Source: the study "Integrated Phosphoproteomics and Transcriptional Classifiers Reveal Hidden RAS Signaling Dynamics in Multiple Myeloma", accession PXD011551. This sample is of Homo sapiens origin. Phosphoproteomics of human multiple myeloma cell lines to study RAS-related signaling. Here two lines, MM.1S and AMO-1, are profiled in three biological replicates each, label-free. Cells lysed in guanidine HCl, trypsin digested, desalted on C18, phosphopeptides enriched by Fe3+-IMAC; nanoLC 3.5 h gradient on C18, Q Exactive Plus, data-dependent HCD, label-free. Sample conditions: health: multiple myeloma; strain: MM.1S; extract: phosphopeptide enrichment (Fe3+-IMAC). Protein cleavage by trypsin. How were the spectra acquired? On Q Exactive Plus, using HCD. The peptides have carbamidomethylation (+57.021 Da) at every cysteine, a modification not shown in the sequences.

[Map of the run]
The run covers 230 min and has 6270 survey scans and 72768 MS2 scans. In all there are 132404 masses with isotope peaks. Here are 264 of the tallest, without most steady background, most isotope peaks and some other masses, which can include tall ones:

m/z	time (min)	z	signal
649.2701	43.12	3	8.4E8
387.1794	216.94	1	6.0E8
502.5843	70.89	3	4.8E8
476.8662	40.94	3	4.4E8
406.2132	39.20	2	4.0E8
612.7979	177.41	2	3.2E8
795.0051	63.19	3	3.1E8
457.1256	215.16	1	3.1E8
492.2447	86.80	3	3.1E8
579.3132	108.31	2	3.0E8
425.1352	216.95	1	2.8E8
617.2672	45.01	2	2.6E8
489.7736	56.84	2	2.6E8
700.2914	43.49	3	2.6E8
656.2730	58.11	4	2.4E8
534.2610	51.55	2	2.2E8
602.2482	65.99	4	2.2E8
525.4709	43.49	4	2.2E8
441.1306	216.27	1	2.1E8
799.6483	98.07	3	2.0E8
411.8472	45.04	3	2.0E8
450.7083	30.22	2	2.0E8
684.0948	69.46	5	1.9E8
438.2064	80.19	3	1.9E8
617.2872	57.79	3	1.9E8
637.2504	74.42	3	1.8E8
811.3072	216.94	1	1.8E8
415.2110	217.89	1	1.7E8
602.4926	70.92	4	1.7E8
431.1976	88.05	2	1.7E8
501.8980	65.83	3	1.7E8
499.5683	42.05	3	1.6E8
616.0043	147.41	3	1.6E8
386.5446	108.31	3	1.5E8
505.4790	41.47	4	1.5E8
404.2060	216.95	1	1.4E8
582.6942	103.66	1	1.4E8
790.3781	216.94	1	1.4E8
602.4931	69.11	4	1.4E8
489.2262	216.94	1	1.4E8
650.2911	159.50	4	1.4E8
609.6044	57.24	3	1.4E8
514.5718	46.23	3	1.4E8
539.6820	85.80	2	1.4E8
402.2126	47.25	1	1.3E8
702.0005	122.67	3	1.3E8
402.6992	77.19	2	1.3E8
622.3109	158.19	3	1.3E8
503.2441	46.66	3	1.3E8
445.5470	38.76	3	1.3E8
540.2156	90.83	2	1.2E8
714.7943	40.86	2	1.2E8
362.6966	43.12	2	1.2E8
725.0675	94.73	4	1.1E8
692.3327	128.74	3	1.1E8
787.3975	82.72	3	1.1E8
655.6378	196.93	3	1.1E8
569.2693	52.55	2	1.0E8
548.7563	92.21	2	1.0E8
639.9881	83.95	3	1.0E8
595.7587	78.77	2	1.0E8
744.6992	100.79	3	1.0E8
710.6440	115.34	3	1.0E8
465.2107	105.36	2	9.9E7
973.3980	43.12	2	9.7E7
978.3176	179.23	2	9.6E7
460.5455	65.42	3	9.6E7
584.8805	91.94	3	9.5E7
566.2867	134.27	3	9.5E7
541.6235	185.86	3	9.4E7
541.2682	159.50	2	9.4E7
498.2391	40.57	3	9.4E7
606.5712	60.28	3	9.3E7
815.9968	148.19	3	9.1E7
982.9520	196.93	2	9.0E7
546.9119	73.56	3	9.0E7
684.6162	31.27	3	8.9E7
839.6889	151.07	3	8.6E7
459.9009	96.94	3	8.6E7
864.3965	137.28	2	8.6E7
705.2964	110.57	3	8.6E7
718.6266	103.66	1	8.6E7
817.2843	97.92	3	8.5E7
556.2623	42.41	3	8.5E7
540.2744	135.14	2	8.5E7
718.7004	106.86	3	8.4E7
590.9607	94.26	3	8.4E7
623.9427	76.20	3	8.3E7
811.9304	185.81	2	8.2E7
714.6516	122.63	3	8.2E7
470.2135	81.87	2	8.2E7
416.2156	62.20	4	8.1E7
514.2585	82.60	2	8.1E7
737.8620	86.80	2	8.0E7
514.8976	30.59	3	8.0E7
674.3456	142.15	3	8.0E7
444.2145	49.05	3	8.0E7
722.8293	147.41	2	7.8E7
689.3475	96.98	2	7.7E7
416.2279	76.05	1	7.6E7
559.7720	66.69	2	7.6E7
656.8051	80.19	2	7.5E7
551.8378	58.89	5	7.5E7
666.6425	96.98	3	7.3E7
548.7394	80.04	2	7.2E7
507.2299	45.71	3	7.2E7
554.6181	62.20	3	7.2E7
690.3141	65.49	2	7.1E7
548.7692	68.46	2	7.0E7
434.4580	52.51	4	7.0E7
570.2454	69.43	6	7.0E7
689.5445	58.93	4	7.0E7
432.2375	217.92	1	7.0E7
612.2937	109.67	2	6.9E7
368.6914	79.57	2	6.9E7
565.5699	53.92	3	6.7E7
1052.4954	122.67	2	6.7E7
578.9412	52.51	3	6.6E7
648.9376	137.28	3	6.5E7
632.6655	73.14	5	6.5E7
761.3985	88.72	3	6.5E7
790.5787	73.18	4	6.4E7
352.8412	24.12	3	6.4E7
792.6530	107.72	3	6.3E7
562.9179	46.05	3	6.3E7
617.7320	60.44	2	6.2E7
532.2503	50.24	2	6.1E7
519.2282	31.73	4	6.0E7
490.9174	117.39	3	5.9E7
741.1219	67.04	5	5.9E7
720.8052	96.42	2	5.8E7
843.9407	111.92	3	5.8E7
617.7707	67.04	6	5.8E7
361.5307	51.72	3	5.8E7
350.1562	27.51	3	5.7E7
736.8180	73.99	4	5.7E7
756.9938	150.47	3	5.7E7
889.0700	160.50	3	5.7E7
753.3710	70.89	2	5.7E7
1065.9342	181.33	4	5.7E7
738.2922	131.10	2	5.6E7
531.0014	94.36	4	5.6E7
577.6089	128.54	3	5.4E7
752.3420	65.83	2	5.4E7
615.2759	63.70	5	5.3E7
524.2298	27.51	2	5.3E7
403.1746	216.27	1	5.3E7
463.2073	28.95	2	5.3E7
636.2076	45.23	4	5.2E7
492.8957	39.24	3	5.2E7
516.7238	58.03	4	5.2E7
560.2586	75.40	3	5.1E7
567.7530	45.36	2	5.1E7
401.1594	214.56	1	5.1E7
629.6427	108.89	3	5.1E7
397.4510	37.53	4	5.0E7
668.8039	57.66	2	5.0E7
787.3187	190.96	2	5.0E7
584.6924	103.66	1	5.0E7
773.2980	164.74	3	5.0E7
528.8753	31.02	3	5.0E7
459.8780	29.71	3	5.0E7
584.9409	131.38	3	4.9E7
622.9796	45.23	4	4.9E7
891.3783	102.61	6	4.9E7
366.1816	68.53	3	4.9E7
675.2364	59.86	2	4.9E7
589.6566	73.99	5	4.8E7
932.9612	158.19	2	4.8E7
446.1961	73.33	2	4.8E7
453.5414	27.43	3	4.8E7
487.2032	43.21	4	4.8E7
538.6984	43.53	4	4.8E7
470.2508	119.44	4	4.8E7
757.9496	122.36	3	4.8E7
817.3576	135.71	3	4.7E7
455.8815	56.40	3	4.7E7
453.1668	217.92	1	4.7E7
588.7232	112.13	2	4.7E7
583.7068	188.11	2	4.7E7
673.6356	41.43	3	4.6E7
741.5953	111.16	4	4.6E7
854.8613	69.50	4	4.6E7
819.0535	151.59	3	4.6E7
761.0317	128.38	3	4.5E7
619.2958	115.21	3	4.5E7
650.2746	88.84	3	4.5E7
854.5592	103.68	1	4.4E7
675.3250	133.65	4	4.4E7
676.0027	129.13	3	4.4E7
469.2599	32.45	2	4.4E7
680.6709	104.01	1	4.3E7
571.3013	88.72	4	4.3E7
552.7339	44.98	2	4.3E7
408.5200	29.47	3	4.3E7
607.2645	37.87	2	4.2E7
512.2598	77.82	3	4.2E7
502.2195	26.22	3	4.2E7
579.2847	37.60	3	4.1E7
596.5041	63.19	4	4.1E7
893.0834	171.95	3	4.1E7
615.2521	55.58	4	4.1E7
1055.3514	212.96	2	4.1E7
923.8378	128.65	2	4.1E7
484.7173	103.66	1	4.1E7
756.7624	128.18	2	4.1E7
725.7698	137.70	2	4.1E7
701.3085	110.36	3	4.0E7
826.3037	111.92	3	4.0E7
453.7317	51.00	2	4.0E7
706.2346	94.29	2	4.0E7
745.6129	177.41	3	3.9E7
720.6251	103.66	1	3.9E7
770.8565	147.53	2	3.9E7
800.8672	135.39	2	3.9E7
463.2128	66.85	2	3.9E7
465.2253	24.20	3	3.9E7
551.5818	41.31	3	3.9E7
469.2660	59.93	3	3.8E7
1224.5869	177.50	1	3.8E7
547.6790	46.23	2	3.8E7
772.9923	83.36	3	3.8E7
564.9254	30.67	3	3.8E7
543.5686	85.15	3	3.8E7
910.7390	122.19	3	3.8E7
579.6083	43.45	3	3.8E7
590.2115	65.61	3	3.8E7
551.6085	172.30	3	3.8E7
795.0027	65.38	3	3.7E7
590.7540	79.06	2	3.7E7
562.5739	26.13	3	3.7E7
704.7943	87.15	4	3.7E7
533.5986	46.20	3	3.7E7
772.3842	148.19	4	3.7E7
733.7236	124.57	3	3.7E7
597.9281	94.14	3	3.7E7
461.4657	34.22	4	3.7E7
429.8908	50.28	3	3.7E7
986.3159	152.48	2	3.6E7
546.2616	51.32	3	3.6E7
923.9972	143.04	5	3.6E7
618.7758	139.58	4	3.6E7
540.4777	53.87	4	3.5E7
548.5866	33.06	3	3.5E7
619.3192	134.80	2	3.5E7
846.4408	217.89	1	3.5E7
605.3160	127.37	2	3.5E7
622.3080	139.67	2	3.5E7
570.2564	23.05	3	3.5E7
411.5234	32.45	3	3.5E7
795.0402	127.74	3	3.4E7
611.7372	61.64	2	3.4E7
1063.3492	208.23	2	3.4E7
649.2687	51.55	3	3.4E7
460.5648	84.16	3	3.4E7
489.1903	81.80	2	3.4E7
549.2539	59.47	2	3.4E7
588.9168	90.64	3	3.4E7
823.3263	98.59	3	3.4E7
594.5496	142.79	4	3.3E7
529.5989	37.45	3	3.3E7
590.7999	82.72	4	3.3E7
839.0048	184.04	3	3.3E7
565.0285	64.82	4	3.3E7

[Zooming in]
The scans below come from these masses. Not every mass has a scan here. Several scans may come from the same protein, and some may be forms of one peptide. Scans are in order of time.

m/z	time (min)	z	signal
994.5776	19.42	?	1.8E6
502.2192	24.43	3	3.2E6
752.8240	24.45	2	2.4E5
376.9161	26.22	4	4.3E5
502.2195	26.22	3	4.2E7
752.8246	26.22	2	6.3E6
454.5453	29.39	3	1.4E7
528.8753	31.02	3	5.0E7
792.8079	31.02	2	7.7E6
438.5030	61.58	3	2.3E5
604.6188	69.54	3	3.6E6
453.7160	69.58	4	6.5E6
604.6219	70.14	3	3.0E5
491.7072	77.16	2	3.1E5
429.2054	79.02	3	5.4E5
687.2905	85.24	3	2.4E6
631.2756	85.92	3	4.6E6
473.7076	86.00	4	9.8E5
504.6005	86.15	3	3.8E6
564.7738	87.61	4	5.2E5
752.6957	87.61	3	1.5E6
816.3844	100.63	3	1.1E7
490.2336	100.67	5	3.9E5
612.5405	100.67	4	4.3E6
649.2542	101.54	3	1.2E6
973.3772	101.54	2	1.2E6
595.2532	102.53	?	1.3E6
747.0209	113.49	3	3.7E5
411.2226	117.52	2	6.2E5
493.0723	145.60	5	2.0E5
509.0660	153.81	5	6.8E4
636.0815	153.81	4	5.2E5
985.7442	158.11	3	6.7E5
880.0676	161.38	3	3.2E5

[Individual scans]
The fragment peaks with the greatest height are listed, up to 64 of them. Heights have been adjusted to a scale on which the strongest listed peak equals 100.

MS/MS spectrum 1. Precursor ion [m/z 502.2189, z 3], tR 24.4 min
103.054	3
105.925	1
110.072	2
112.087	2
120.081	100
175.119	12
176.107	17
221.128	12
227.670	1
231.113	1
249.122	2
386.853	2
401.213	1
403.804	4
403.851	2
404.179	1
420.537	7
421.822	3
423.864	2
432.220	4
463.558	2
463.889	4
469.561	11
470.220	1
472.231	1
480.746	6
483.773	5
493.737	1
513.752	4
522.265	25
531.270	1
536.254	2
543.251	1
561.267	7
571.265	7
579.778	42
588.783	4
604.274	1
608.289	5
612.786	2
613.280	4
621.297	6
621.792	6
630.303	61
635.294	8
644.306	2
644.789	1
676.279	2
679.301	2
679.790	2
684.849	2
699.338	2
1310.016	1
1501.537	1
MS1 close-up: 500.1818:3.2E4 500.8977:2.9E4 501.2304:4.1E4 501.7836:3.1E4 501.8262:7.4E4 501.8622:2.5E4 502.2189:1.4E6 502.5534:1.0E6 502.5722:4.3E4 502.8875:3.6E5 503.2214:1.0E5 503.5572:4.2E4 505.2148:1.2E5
Call: FTDT(+79.97)RKDEQER [confident]
Fragment matches: 112.09 immonium R-17, 120.08 immonium F, 175.12 y1, 221.13 a2, 231.11 b2-18, 249.12 b2, 432.22 y3, 469.56 prec-98^3+, 472.23 y7-17^2+, 480.75 y7^2+, 522.27 y8-98^2+, 543.25 y4-18, 561.27 y4, 571.27 y8^2+, 579.78 y9-98^2+, 630.30 y10-98^2+, 676.28 y5, 679.30 y10^2+

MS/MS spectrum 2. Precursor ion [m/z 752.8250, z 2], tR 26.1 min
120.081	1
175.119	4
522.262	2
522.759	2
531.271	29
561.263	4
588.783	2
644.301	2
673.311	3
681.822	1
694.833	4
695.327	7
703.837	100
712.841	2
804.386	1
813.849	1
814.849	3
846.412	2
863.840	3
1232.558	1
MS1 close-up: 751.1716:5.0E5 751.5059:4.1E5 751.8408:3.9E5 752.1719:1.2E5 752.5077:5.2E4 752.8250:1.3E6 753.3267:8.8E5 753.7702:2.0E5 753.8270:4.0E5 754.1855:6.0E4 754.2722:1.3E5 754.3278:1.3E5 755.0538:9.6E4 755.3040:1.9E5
Call: FT(+79.97)DTRKDEQER [confident]
Fragment matches: 120.08 immonium F, 175.12 y1, 522.26 y8-18^2+, 522.76 y8-17^2+, 531.27 y8^2+, 561.26 y4, 588.78 y9^2+, 703.84 prec-98^2+, 804.39 y6, 846.41 b7-98, 1232.56 b10-98

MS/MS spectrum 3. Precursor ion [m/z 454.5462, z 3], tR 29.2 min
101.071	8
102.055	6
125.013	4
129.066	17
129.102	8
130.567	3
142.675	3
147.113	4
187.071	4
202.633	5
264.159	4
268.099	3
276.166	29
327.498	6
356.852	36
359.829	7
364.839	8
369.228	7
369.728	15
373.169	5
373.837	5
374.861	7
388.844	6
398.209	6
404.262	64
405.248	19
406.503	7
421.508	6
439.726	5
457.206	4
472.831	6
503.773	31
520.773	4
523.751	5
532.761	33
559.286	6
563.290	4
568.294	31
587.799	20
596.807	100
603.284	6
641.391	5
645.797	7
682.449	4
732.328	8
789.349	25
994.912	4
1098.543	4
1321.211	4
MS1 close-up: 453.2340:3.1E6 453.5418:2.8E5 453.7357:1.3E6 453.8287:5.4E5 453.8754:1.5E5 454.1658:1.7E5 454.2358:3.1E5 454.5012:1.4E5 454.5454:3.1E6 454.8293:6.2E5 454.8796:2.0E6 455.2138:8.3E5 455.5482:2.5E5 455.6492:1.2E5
Call: AGET(+79.97)RFTDTRK [possible] / AGETRFT(+79.97)DTRK [possible]
Fragment matches, taking the likeliest candidate: 101.07 a2, 102.06 immonium E, 129.07 b2, 129.10 y1-18, 147.11 y1, 187.07 internal GE, 202.63 y3^2+, 404.26 y3, 503.77 y8-98^2+, 568.29 y9-98^2+, 596.81 y10-98^2+, 645.80 y10^2+

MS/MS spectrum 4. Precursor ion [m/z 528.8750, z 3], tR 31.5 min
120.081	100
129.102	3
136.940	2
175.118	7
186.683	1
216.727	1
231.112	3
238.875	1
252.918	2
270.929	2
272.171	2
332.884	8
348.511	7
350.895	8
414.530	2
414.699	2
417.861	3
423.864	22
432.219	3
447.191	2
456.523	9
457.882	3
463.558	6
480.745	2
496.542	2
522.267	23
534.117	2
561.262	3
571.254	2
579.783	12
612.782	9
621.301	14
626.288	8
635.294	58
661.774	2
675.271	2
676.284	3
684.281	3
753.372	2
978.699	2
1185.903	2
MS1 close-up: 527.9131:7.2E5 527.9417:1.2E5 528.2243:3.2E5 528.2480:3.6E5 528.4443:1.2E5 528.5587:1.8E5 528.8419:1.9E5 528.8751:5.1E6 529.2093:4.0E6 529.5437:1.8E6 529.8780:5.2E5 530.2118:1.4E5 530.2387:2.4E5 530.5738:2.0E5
Against scan 2, the neutral mass is about 79.97 Da heavier. Shared peaks include that scan's y1 and y4. Shifted by that mass, divided by the ion's charge: scan 2's y8^2+ to 571.25.
Call: FT(+79.97)DT(+79.97)RKDEQER [confident]
Fragment matches: 120.08 immonium F, 175.12 y1, 231.11 b2-98, 432.22 y3, 480.75 y7^2+, 522.27 y8-98^2+, 561.26 y4, 571.25 y8^2+, 579.78 y9-98^2+, 676.28 y5

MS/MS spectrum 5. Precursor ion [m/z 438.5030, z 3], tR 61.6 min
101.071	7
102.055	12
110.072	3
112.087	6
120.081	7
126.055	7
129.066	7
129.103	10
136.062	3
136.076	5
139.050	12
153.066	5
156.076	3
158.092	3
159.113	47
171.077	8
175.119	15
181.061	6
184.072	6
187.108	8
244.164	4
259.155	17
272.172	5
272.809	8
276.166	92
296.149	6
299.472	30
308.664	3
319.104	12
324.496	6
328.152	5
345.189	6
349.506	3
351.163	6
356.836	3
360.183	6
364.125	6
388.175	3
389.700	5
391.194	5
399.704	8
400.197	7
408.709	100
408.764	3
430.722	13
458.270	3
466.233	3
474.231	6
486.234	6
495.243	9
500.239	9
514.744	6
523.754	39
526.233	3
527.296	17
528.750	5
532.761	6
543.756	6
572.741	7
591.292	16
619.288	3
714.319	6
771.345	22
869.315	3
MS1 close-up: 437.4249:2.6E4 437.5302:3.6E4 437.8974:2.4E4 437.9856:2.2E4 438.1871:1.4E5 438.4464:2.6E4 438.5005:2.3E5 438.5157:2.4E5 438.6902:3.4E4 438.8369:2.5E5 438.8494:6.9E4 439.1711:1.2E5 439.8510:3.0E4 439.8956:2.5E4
Call: AGET(+79.97)RFT(+79.97)DTR [confident]
Fragment matches: 101.07 a2, 102.06 immonium E, 112.09 immonium R-17, 120.08 immonium F, 129.07 b2, 158.09 y1-17, 175.12 y1, 276.17 y2, 391.19 y3, 474.23 y4-98, 572.74 y9-98^2+

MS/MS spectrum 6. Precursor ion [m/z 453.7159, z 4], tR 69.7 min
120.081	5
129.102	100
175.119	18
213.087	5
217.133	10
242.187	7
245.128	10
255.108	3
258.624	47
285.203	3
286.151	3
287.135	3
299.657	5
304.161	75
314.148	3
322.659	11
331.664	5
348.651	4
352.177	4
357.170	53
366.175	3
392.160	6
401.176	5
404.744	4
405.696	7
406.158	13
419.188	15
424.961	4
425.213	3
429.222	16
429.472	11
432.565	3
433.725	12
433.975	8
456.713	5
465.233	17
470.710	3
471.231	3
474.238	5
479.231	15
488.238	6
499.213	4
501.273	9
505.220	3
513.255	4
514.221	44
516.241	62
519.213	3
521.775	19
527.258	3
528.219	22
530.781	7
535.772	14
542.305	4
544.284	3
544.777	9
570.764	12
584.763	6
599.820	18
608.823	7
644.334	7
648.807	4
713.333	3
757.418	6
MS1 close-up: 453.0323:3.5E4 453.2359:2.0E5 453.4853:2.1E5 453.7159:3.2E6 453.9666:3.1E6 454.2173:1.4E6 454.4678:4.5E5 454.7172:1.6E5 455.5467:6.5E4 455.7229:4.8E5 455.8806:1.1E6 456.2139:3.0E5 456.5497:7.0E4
Call: DRESRS(+79.97)PFLKPDER [probable] / DRES(+79.97)RSPFLKPDER [unlikely]
Fragment matches, taking the likeliest candidate: 120.08 immonium F, 175.12 y1, 213.09 internal PD, 217.13 internal PF-28, 242.19 internal LK, 245.13 internal PF, 255.11 b2-17, 258.62 y4^2+, 286.15 y2-18, 287.14 y2-17, 304.16 y2, 314.15 b5-17^2+, 322.66 b5^2+, 357.17 b6-98^2+, 401.18 b3, 405.70 b7-98^2+, 406.16 b6^2+, 419.19 y3, 424.96 y13^4+, 425.21 y13^4+ 13C, 429.22 prec-98^4+, 429.47 prec-98^4+ 13C, 471.23 y11^3+, 479.23 b8-98^2+, 499.21 y4-17, 501.27 y8^2+, 516.24 y4, 519.21 b8-18^2+, 528.22 b8^2+, 535.77 b9-98^2+, 584.76 b9^2+, 599.82 b10-98^2+, 644.33 y5, 648.81 b10^2+, 713.33 b6-98, 757.42 y6

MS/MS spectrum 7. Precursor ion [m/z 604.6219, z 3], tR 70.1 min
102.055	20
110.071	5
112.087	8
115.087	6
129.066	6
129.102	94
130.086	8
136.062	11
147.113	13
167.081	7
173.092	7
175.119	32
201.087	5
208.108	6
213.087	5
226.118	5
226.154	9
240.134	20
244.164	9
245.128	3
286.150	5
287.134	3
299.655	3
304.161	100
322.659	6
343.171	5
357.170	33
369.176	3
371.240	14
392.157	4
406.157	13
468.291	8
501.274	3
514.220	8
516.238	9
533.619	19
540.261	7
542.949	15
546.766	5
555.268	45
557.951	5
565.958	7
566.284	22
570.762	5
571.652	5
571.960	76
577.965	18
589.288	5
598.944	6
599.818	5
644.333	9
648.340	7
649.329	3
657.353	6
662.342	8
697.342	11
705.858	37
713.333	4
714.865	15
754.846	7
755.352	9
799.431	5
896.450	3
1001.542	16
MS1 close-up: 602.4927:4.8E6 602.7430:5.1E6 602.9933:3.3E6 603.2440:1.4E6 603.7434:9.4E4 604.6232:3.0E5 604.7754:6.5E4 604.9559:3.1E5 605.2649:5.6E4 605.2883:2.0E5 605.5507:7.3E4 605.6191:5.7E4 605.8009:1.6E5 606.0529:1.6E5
The same neutral mass as scan 6, at another charge and at about the same time. Recurring here: that scan's b5^2+, b6^2+, y1, y2, y4, y5 and y8^2+.
Call: DRESRS(+79.97)PFLKPDER [confident]
Fragment matches: 102.06 immonium E, 112.09 immonium R-17, 175.12 y1, 213.09 internal PD, 226.15 internal KP, 245.13 internal PF, 286.15 y2-18, 287.13 y2-17, 304.16 y2, 322.66 b5^2+, 357.17 b6-98^2+, 406.16 b6^2+, 501.27 y8^2+, 516.24 y4, 571.96 prec-98^3+, 598.94 prec-17^3+, 599.82 b10-98^2+, 644.33 y5, 648.34 b11-98^2+, 657.35 y11-98^2+, 705.86 b12-98^2+, 713.33 b6-98, 754.85 b12^2+, 755.35 b12^2+ 13C, 1001.54 y8

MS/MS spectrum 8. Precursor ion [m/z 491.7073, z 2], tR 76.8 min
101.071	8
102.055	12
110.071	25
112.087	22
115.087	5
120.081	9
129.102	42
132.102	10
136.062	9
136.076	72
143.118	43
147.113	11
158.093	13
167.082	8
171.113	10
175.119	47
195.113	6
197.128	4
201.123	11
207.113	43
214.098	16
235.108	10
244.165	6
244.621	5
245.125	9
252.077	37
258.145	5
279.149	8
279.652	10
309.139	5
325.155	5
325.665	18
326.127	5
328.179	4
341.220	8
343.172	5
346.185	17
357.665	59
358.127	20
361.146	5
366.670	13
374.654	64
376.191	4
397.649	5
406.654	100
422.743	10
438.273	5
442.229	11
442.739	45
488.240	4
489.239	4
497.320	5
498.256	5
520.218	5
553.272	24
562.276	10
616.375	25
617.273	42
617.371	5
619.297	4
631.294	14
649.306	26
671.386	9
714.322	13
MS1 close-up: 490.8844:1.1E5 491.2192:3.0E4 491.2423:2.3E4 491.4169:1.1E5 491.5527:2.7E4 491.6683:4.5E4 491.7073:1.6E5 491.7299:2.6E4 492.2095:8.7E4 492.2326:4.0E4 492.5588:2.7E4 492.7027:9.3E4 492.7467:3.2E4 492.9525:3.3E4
Call: VPS(+79.97)T(+79.97)PPPK [probable]
Fragment matches: 129.10 y1-18, 147.11 y1, 197.13 b2, 244.17 y2, 341.22 y3, 438.27 y4, 619.30 y5

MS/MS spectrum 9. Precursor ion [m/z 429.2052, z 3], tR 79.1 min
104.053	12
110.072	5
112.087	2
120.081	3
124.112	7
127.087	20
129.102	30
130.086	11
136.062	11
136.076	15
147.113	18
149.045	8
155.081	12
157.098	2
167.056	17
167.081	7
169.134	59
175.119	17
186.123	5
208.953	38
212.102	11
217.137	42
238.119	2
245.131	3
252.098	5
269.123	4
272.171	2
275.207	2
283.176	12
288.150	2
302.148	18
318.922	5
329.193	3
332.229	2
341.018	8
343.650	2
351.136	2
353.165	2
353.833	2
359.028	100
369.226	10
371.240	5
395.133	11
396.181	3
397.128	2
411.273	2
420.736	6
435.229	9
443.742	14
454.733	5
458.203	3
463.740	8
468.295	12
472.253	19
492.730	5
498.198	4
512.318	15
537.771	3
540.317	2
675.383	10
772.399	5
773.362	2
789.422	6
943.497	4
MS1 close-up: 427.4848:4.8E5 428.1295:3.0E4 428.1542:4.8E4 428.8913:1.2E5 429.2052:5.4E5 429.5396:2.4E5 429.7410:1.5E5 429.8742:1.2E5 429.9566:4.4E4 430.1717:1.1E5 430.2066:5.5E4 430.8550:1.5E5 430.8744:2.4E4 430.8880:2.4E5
Call: IMGPNYT(+79.97)PGKK [confident]
Fragment matches: 104.05 immonium M, 129.10 y1-18, 130.09 y1-17, 136.08 immonium Y, 147.11 y1, 217.14 a2, 245.13 b2, 269.12 internal GPN, 275.21 y2, 283.18 internal PGK, 332.23 y3, 411.27 y4-18, 443.74 y8-98^2+, 472.25 y9-98^2+, 492.73 y8^2+, 512.32 y5-98, 537.77 y10-98^2+, 675.38 y6-98, 773.36 y6, 789.42 y7-98, 943.50 y9-98

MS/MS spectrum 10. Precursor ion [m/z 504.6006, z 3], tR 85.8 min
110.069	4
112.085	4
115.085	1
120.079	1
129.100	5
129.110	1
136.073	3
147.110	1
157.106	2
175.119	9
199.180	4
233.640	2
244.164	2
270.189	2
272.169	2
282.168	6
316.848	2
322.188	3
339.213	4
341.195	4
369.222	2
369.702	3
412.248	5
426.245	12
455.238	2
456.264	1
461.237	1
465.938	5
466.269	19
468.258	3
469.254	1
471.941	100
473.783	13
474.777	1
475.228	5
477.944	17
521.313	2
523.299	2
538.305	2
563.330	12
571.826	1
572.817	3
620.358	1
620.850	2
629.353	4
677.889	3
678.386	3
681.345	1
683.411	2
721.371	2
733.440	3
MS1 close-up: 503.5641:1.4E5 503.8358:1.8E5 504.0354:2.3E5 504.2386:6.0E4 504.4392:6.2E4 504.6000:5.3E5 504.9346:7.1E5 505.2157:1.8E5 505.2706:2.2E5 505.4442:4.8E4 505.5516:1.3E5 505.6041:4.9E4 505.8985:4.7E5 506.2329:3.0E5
Call: RLS(+79.97)EGRGLPPPPR [confident]
Fragment matches: 112.09 immonium R-17, 157.11 y1-18, 175.12 y1, 233.64 y4^2+, 270.19 b2, 272.17 y2, 282.17 y5^2+, 339.21 b3-98, 341.20 b6-98^2+, 369.22 y3, 369.70 b7-98^2+, 426.25 b8-98^2+, 466.27 y4, 468.26 b4-98, 471.94 prec-98^3+, 473.78 y9^2+, 474.78 b9-98^2+, 475.23 b8^2+, 523.30 b10-98^2+, 538.31 y10^2+, 563.33 y5, 571.83 b11-98^2+, 572.82 y11-98^2+, 620.36 b12-98^2+, 629.35 y12-98^2+, 733.44 y7

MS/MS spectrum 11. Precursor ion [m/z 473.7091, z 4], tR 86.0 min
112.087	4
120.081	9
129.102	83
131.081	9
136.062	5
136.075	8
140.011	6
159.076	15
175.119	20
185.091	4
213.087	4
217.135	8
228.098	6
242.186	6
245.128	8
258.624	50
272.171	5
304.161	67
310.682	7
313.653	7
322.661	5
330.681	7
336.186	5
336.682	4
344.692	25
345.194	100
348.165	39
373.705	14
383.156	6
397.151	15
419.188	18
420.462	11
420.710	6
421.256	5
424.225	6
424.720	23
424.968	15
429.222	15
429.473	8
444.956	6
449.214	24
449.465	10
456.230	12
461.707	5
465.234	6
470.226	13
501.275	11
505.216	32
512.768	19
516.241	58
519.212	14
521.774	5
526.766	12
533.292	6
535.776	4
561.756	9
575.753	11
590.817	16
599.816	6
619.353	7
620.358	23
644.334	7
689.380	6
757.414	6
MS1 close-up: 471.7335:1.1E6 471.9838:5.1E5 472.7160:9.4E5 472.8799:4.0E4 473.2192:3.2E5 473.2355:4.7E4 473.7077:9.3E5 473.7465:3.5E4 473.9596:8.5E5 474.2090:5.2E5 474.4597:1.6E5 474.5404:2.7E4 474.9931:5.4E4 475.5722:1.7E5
Compared with scan 7, the neutral mass is about 79.96 Da heavier. The peaks in common include scan 7's y1, y2, y4, y5 and y8^2+.
Call: DRES(+79.97)RS(+79.97)PFLKPDER [confident]
Fragment matches: 112.09 immonium R-17, 120.08 immonium F, 175.12 y1, 258.62 y4^2+, 304.16 y2, 313.65 b5-98^2+, 397.15 b6-98^2+, 419.19 y3, 449.21 prec-98^4+, 449.47 prec-98^4+ 13C, 470.23 internal KPDE, 501.28 y8^2+, 516.24 y4, 519.21 b8-98^2+, 575.75 b9-98^2+, 644.33 y5, 757.41 y6

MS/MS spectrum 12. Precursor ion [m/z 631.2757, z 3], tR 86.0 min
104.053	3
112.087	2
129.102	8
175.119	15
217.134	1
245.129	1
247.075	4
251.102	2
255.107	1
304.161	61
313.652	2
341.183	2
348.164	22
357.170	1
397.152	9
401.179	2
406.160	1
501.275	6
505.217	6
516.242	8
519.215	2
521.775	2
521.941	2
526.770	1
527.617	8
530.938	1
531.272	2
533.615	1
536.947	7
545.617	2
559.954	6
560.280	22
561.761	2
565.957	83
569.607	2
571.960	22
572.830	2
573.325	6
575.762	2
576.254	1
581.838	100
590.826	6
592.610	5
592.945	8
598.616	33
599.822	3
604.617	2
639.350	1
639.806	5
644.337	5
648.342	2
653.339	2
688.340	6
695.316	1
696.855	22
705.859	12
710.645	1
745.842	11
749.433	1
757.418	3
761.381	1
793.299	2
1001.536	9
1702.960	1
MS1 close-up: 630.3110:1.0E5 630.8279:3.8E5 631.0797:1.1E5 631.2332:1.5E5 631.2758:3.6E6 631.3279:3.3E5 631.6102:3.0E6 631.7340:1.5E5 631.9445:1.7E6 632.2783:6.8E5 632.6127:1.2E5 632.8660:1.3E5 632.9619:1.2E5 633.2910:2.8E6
The same neutral mass as scan 11, at another charge and at about the same time. The peaks in common include that scan's y1, y2, y4, y5, y6 and y8^2+.
Call: DRES(+79.97)RS(+79.97)PFLKPDER [confident]
Fragment matches: 112.09 immonium R-17, 175.12 y1, 255.11 b2-17, 304.16 y2, 313.65 b5-98^2+, 341.18 internal KPD, 397.15 b6-98^2+, 401.18 b3, 501.28 y8^2+, 516.24 y4, 519.22 b8-98^2+, 575.76 b9-98^2+, 598.62 prec-98^3+, 639.81 b10-98^2+, 644.34 y5, 745.84 b12-98^2+, 757.42 y6, 793.30 b6-98, 1001.54 y8

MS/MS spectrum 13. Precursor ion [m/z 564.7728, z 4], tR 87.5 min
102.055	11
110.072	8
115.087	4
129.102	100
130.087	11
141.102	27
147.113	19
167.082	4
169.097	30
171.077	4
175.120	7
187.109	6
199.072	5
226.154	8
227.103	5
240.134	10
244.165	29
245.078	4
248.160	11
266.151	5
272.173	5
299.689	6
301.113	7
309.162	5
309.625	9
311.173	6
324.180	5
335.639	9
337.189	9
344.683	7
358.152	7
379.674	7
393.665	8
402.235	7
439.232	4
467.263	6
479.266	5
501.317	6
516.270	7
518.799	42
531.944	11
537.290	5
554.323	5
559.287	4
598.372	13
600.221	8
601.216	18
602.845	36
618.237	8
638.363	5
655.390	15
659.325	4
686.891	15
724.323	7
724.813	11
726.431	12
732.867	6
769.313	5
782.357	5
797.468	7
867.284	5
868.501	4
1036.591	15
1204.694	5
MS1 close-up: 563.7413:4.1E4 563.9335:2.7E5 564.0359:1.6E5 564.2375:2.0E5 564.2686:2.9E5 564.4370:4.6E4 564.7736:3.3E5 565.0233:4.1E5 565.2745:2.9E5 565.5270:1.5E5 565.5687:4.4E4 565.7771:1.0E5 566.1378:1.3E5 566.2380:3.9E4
Call: QRS(+79.97)PS(+79.97)PAPAPAPAAAAGPPTRK [confident]
Fragment matches: 129.10 y1-18, 130.09 y1-17, 147.11 y1, 240.13 internal APA, 266.15 internal PAP, 299.69 y5^2+, 309.63 b5-98^2+, 311.17 internal APAA, 337.19 internal PAPA, 358.15 b6-98^2+, 393.67 b7-98^2+, 402.24 y13^3+, 439.23 internal PAAAAG, 479.27 internal PAPAAA, 501.32 y4, 518.80 y11^2+, 554.32 y12^2+, 598.37 y5, 602.85 y13^2+, 618.24 b5-98, 638.36 y14^2+, 655.39 y6, 686.89 y15^2+, 726.43 y7, 797.47 y8, 867.28 b7-17, 868.50 y9, 1036.59 y11, 1204.69 y13

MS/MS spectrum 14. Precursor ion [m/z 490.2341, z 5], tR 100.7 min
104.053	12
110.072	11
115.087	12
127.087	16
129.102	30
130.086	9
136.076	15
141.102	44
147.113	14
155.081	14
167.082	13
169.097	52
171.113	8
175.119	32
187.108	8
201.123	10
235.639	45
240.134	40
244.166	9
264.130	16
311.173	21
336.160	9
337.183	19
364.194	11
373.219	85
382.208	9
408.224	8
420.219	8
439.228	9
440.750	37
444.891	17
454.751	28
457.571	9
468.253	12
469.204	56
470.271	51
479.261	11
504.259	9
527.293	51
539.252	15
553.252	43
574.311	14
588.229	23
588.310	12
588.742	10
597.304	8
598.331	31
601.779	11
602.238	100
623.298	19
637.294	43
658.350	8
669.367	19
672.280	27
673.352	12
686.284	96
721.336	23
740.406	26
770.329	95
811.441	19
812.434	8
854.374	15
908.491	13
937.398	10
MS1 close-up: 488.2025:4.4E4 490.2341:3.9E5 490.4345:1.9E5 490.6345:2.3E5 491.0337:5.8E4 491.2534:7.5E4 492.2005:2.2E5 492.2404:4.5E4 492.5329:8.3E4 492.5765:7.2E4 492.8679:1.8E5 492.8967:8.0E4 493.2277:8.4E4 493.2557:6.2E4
Call: YRQRS(+79.97)PS(+79.97)PAPAPAPAAAAGPPTR [confident]
Fragment matches: 127.09 internal GP-28, 136.08 immonium Y, 141.10 internal PA-28, 155.08 internal GP, 169.10 internal PA, 175.12 y1, 235.64 y4^2+, 240.13 internal APA, 311.17 internal APAA, 337.18 b5-98^2+, 373.22 y3, 382.21 internal PAAAA, 408.22 internal PAPAA, 439.23 internal PAAAAG, 454.75 y10^2+, 469.20 b7-98^2+, 470.27 y4, 479.26 internal PAPAAA, 527.29 y5, 553.25 b9-98^2+, 574.31 y13^2+, 598.33 y6, 601.78 b10-98^2+, 602.24 b9^2+, 637.29 b11-98^2+, 669.37 y7, 673.35 b5-98, 686.28 b11^2+, 721.34 b13-98^2+, 740.41 y8, 770.33 b13^2+, 811.44 y9, 854.37 b15^2+, 908.49 y10, 937.40 b7-98

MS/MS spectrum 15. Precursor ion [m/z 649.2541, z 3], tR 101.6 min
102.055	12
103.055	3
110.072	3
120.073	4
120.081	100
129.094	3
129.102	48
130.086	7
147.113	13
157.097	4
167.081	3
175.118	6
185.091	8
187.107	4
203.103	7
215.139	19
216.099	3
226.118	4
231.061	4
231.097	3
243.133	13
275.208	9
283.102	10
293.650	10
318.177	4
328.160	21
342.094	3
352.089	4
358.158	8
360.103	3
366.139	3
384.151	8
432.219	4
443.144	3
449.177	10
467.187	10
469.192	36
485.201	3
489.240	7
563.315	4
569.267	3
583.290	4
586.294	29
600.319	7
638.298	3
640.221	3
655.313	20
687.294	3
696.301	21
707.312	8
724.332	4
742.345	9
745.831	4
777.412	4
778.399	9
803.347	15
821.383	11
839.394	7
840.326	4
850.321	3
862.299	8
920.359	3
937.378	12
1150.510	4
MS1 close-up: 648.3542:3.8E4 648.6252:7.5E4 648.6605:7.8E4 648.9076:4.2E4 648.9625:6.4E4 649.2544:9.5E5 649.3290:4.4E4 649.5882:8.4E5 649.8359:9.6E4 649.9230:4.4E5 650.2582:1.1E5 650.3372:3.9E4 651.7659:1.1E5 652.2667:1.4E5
Call: EGNTTEDDFPSS(+79.97)PGNGNK [confident]
Fragment matches: 102.06 a1, 120.08 immonium F, 129.10 y1-18, 130.09 y1-17, 147.11 y1, 157.10 internal PS-28, 167.08 internal PS-18, 185.09 internal PS, 203.10 internal TT, 216.10 internal NT, 231.06 internal DD, 231.10 internal TE, 283.10 b3-18, 293.65 y6^2+, 318.18 y3, 328.16 y7-98^2+, 342.09 internal EDD-18, 352.09 internal PSS(+79.97), 360.10 internal EDD, 384.15 b4-18, 432.22 y4, 469.19 y9^2+, 485.20 b5-18, 489.24 y5, 569.27 y6-17, 586.29 y6, 655.31 y7-98, 742.35 y8-98, 839.39 y9-98, 840.33 y8, 862.30 b8, 937.38 y9

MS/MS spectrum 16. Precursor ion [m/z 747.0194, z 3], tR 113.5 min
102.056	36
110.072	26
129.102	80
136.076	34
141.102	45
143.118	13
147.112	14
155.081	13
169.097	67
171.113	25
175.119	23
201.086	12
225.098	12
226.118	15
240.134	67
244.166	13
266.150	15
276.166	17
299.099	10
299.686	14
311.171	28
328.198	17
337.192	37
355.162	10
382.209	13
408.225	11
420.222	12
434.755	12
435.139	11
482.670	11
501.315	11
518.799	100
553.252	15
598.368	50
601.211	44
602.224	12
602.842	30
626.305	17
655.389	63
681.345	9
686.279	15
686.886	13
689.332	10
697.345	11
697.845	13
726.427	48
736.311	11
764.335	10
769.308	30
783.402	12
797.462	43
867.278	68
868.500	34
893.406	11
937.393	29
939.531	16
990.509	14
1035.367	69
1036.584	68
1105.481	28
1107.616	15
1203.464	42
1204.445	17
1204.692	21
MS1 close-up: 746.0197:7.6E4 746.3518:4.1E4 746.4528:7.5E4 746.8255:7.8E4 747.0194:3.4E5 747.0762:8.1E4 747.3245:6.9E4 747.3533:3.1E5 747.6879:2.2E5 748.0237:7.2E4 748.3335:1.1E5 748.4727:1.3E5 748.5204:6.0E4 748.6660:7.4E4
Relative to scan 13, the neutral mass is about 17.03 Da lighter. Shared peaks include that scan's y7, y8, y9, y11, y11^2+, y13, y13^2+ and y15^2+.
Call: (-17.03)-QRS(+79.97)PS(+79.97)PAPAPAPAAAAGPPTRK [confident]
Fragment matches: 129.10 y1-18, 141.10 internal PA-28, 147.11 y1, 155.08 internal GP, 169.10 internal PA, 226.12 internal AGP, 240.13 internal APA, 266.15 internal PAP, 299.69 y5^2+, 311.17 internal APAA, 328.20 y6^2+, 382.21 internal PAAAA, 408.23 internal PAPAA, 434.76 y9^2+, 435.14 b3, 482.67 b8^2+, 501.32 y4, 518.80 y11^2+, 553.25 b11-98^2+, 598.37 y5, 601.21 b5-98, 602.84 y13^2+, 655.39 y6, 686.28 b13^2+, 686.89 y15^2+, 726.43 y7, 769.31 b7-98, 797.46 y8, 867.28 b7, 868.50 y9, 937.39 b9-98, 939.53 y10, 1035.37 b9, 1036.58 y11, 1105.48 b11-98, 1107.62 y12, 1203.46 b11, 1204.69 y13

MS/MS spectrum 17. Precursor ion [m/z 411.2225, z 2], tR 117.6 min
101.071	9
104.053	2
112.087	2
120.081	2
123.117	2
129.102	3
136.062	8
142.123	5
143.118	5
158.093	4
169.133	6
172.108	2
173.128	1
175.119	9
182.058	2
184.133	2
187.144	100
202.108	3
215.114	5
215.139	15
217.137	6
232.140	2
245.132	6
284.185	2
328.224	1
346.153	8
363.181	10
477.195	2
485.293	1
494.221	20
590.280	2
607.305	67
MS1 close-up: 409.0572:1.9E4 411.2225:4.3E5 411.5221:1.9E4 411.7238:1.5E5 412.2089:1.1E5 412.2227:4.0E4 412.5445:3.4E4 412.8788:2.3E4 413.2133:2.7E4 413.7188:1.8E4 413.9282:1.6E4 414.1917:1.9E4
Call: TILMMGR [confident]
Fragment matches: 104.05 immonium M, 112.09 immonium R-17, 158.09 y1-17, 175.12 y1, 187.14 a2, 215.11 y2-17, 215.14 b2, 217.14 internal LM-28, 232.14 y2, 245.13 internal LM, 328.22 b3, 346.15 y3-17, 363.18 y3, 477.20 y4-17, 494.22 y4, 590.28 y5-17, 607.31 y5

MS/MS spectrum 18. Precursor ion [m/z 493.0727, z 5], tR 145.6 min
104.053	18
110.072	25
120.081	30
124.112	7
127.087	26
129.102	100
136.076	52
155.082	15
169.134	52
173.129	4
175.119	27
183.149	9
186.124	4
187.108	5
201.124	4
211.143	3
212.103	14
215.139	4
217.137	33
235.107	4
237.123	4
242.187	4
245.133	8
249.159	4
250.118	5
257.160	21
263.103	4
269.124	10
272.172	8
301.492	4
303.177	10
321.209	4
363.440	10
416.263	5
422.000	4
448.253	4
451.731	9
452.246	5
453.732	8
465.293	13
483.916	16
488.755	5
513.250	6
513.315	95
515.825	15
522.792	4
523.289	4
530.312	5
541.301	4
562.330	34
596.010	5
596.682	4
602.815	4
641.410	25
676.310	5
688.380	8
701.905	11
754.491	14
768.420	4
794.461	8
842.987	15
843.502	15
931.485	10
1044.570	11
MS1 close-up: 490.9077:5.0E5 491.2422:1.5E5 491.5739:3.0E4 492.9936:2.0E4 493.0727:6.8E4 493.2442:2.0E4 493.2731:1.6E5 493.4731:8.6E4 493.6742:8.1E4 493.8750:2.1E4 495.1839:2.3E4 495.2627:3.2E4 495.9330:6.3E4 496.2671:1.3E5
Call: IMGPNYTPGKKEDLYLKPIQR [confident]
Fragment matches: 104.05 immonium M, 127.09 internal GP-28, 136.08 immonium Y, 155.08 internal GP, 175.12 y1, 183.15 internal PI-28, 186.12 internal GK, 211.14 internal PI, 212.10 internal PN, 217.14 a2, 242.19 internal LK, 245.13 b2, 257.16 y4^2+, 269.12 internal GPN, 303.18 y2, 321.21 y5^2+, 416.26 y3, 513.25 b5, 513.32 y4, 515.83 y8^2+, 562.33 y14^3+, 596.01 y15^3+, 641.41 y5, 676.31 b6, 688.38 y17^3+, 701.91 y11^2+, 754.49 y6, 794.46 y13^2+, 842.99 y14^2+

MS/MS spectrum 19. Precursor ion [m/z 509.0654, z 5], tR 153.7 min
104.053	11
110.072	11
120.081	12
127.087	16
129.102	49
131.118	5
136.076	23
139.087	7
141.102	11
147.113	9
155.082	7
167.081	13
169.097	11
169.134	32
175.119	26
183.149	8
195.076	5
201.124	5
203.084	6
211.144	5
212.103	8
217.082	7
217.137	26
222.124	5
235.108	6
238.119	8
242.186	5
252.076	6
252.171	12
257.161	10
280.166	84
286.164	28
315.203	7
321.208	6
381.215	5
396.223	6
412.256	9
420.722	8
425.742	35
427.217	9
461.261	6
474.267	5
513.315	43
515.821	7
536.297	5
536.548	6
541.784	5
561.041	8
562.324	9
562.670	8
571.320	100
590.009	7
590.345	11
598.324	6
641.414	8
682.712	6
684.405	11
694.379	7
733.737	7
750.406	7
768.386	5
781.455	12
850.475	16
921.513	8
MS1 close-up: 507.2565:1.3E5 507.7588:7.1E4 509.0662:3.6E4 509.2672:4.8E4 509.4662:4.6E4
Relative to scan 18, this peptide measures about 79.96 Da heavier. Recurring here: scan 18's y1, y4, y4^2+, y5, y5^2+, y8^2+ and y14^3+.
Call: IMGPNYT(+79.97)PGKKEDLYLKPIQR [possible] / IMGPNY(+79.97)TPGKKEDLYLKPIQR [unlikely] / IMGPNYTPGKKEDLY(+79.97)LKPIQR [unlikely]
Fragment matches, taking the likeliest candidate: 104.05 immonium M, 136.08 immonium Y, 175.12 y1, 217.14 a2, 252.17 y6^3+, 257.16 y4^2+, 321.21 y5^2+, 513.32 y4, 515.82 y8^2+, 562.32 y14^3+, 641.41 y5

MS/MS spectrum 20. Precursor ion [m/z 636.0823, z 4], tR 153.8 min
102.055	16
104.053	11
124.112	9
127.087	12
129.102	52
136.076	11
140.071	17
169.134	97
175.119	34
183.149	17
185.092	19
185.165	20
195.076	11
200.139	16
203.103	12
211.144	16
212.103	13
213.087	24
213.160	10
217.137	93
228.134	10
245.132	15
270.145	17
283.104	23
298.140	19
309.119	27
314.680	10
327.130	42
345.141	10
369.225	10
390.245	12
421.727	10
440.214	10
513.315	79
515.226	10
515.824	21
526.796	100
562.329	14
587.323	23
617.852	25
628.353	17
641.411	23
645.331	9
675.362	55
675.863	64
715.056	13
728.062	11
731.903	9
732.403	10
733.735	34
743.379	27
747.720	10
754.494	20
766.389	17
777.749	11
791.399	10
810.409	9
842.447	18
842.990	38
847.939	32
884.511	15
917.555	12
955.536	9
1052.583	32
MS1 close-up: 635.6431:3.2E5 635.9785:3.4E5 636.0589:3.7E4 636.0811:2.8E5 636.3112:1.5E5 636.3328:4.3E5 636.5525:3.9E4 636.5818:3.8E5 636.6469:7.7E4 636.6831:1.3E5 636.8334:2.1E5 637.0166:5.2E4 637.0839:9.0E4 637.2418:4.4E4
Relative to scan 18, this peptide measures about 79.97 Da heavier. The peaks in common include that scan's b2, y1, y4, y5, y6, y8^2+, y14^2+ and y14^3+.
Call: IMGPNYT(+79.97)PGKKEDLYLKPIQR [probable] / IMGPNY(+79.97)TPGKKEDLYLKPIQR [unlikely]
Fragment matches, taking the likeliest candidate: 102.06 immonium E, 104.05 immonium M, 136.08 immonium Y, 175.12 y1, 217.14 a2, 245.13 b2, 513.32 y4, 515.82 y8^2+, 562.33 y14^3+, 641.41 y5, 754.49 y6, 766.39 y19^3+, 842.99 y14^2+, 884.51 y15-98^2+, 917.56 y7

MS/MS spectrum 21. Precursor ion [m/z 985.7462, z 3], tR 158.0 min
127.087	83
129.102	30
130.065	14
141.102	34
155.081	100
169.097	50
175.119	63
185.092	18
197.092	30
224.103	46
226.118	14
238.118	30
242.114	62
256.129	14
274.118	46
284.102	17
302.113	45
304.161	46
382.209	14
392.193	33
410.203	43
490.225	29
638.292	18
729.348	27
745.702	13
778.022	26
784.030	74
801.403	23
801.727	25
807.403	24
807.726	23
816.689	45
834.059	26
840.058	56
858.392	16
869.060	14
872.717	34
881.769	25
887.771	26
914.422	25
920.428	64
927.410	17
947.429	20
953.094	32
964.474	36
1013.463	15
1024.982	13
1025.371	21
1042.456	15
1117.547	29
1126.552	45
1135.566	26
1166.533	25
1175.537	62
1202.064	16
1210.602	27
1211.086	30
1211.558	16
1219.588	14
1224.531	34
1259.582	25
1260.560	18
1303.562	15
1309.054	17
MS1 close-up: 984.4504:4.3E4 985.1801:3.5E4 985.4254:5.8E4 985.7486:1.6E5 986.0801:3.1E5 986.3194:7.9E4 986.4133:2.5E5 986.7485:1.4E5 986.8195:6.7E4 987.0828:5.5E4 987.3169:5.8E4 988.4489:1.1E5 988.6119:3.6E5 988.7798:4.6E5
Call: GPSPAPASS(+79.97)PKREVLYDS(+79.97)EGLS(+79.97)GEER [possible] / GPSPAPASS(+79.97)PKREVLY(+79.97)DSEGLS(+79.97)GEER [unlikely] / GPSPAPASSPKREVLY(+79.97)DS(+79.97)EGLS(+79.97)GEER [unlikely] / GPSPAPAS(+79.97)SPKREVLYDS(+79.97)EGLS(+79.97)GEER [unlikely]
Fragment matches, taking the likeliest candidate: 127.09 a2, 155.08 b2, 175.12 y1, 224.10 b3-18, 238.12 internal SPA-18, 242.11 b3, 256.13 internal SPA, 304.16 y2, 382.21 a5, 392.19 b5-18, 410.20 b5, 490.23 y4, 729.35 y7-98, 858.39 y8-98, 953.09 prec-98^3+, 1013.46 y17-98^2+, 1224.53 y21-98^2+

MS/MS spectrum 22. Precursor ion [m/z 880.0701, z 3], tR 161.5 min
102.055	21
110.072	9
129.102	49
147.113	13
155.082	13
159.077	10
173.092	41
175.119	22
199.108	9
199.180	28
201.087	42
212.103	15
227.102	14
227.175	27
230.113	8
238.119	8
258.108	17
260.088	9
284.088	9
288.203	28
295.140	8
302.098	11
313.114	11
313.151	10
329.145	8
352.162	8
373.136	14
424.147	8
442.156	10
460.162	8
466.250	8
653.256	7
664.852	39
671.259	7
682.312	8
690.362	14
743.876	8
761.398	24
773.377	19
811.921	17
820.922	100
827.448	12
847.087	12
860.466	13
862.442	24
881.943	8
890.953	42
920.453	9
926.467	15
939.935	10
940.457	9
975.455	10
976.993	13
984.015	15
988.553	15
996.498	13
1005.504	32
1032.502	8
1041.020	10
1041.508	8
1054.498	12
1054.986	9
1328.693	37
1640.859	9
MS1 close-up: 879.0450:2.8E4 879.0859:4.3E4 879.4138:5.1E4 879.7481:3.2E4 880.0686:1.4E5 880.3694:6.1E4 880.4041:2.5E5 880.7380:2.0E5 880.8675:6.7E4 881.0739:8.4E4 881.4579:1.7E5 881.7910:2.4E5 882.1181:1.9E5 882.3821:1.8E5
Call: AEGDSAGTAGT(+79.97)PGGTPAGDKVASWELR [probable]
Fragment matches: 102.06 immonium E, 155.08 internal PG, 159.08 internal SA, 173.09 a2, 175.12 y1, 199.11 internal TP, 201.09 b2, 212.10 internal PGG, 230.11 a3, 258.11 b3, 260.09 internal GDS, 284.09 internal EGD-18, 288.20 y2, 302.10 internal EGD, 313.15 internal PGGT, 373.14 b4, 442.16 b5-18, 460.16 b5, 664.85 y12^2+, 671.26 b8-18, 690.36 y5, 743.88 y14^2+, 761.40 y6, 811.92 y16-18^2+, 820.92 y16^2+, 860.47 y7, 862.44 y17-98^2+, 890.95 y18-98^2+, 926.47 y19-98^2+, 939.94 y18^2+, 975.46 y19^2+, 976.99 y20-98^2+, 988.55 y8, 1005.50 y21-98^2+, 1041.02 y22-98^2+, 1054.50 y21^2+, 1328.69 y12, 1640.86 y16

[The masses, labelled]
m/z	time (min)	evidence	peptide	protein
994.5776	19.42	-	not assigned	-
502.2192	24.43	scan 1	FTDT(+79.97)RKDEQER	EEF2
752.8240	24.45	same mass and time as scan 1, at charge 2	FTDT(+79.97)RKDEQER	EEF2
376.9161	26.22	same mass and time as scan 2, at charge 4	FT(+79.97)DTRKDEQER	EEF2
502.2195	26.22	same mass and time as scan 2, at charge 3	FT(+79.97)DTRKDEQER	EEF2
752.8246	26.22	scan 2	FT(+79.97)DTRKDEQER	EEF2
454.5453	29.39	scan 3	AGET(+79.97)RFTDTRK (site uncertain)	EEF2
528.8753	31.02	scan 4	FT(+79.97)DT(+79.97)RKDEQER	EEF2
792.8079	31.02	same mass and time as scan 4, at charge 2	FT(+79.97)DT(+79.97)RKDEQER	EEF2
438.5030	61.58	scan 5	AGET(+79.97)RFT(+79.97)DTR	EEF2
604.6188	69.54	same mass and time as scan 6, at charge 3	DRESRS(+79.97)PFLKPDER (site uncertain)	SCAF1
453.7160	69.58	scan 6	DRESRS(+79.97)PFLKPDER (site uncertain)	SCAF1
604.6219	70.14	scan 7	DRESRS(+79.97)PFLKPDER	SCAF1
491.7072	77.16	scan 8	VPS(+79.97)T(+79.97)PPPK	SCAF1
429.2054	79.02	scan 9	IMGPNYT(+79.97)PGKK	EEF2
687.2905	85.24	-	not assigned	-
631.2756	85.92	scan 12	DRES(+79.97)RS(+79.97)PFLKPDER	SCAF1
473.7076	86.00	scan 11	DRES(+79.97)RS(+79.97)PFLKPDER	SCAF1
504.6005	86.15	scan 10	RLS(+79.97)EGRGLPPPPR	SAFB2
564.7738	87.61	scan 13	QRS(+79.97)PS(+79.97)PAPAPAPAAAAGPPTRK	SCAF1
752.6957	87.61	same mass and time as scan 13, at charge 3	QRS(+79.97)PS(+79.97)PAPAPAPAAAAGPPTRK	SCAF1
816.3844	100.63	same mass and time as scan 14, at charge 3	YRQRS(+79.97)PS(+79.97)PAPAPAPAAAAGPPTR	SCAF1
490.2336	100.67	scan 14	YRQRS(+79.97)PS(+79.97)PAPAPAPAAAAGPPTR	SCAF1
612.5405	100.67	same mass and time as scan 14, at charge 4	YRQRS(+79.97)PS(+79.97)PAPAPAPAAAAGPPTR	SCAF1
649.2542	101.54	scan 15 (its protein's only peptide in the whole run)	EGNTTEDDFPSS(+79.97)PGNGNK	WTAP (rests on one peptide)
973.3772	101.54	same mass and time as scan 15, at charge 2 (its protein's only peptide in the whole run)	EGNTTEDDFPSS(+79.97)PGNGNK	WTAP (rests on one peptide)
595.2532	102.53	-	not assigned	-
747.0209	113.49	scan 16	(-17.03)-QRS(+79.97)PS(+79.97)PAPAPAPAAAAGPPTRK	SCAF1
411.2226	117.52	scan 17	TILMMGR	EEF2
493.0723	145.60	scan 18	IMGPNYTPGKKEDLYLKPIQR	EEF2
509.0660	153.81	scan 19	IMGPNYT(+79.97)PGKKEDLYLKPIQR (site uncertain)	EEF2
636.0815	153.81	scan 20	IMGPNYT(+79.97)PGKKEDLYLKPIQR (site uncertain)	EEF2
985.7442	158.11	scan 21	GPSPAPASS(+79.97)PKREVLYDS(+79.97)EGLS(+79.97)GEER (site uncertain)	SCAF1
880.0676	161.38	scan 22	AEGDSAGTAGT(+79.97)PGGTPAGDKVASWELR	SMARCD2

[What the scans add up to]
- Scans 1, 2, 3, 4, 5, 9, 17, 18, 19 and 20: 6 peptides of Elongation factor 2 (EEF2, P13639). These scans cover residues 51-66 and 429-456 of its 858 residues.
- Scans 6, 7, 8, 11, 12, 13, 14, 16 and 21: 5 peptides of Splicing factor, arginine/serine-rich 19 (SCAF1, Q9H7N4). These scans cover residues 494-517, 717-742, 869-882 and 973-980 of its 1312 residues.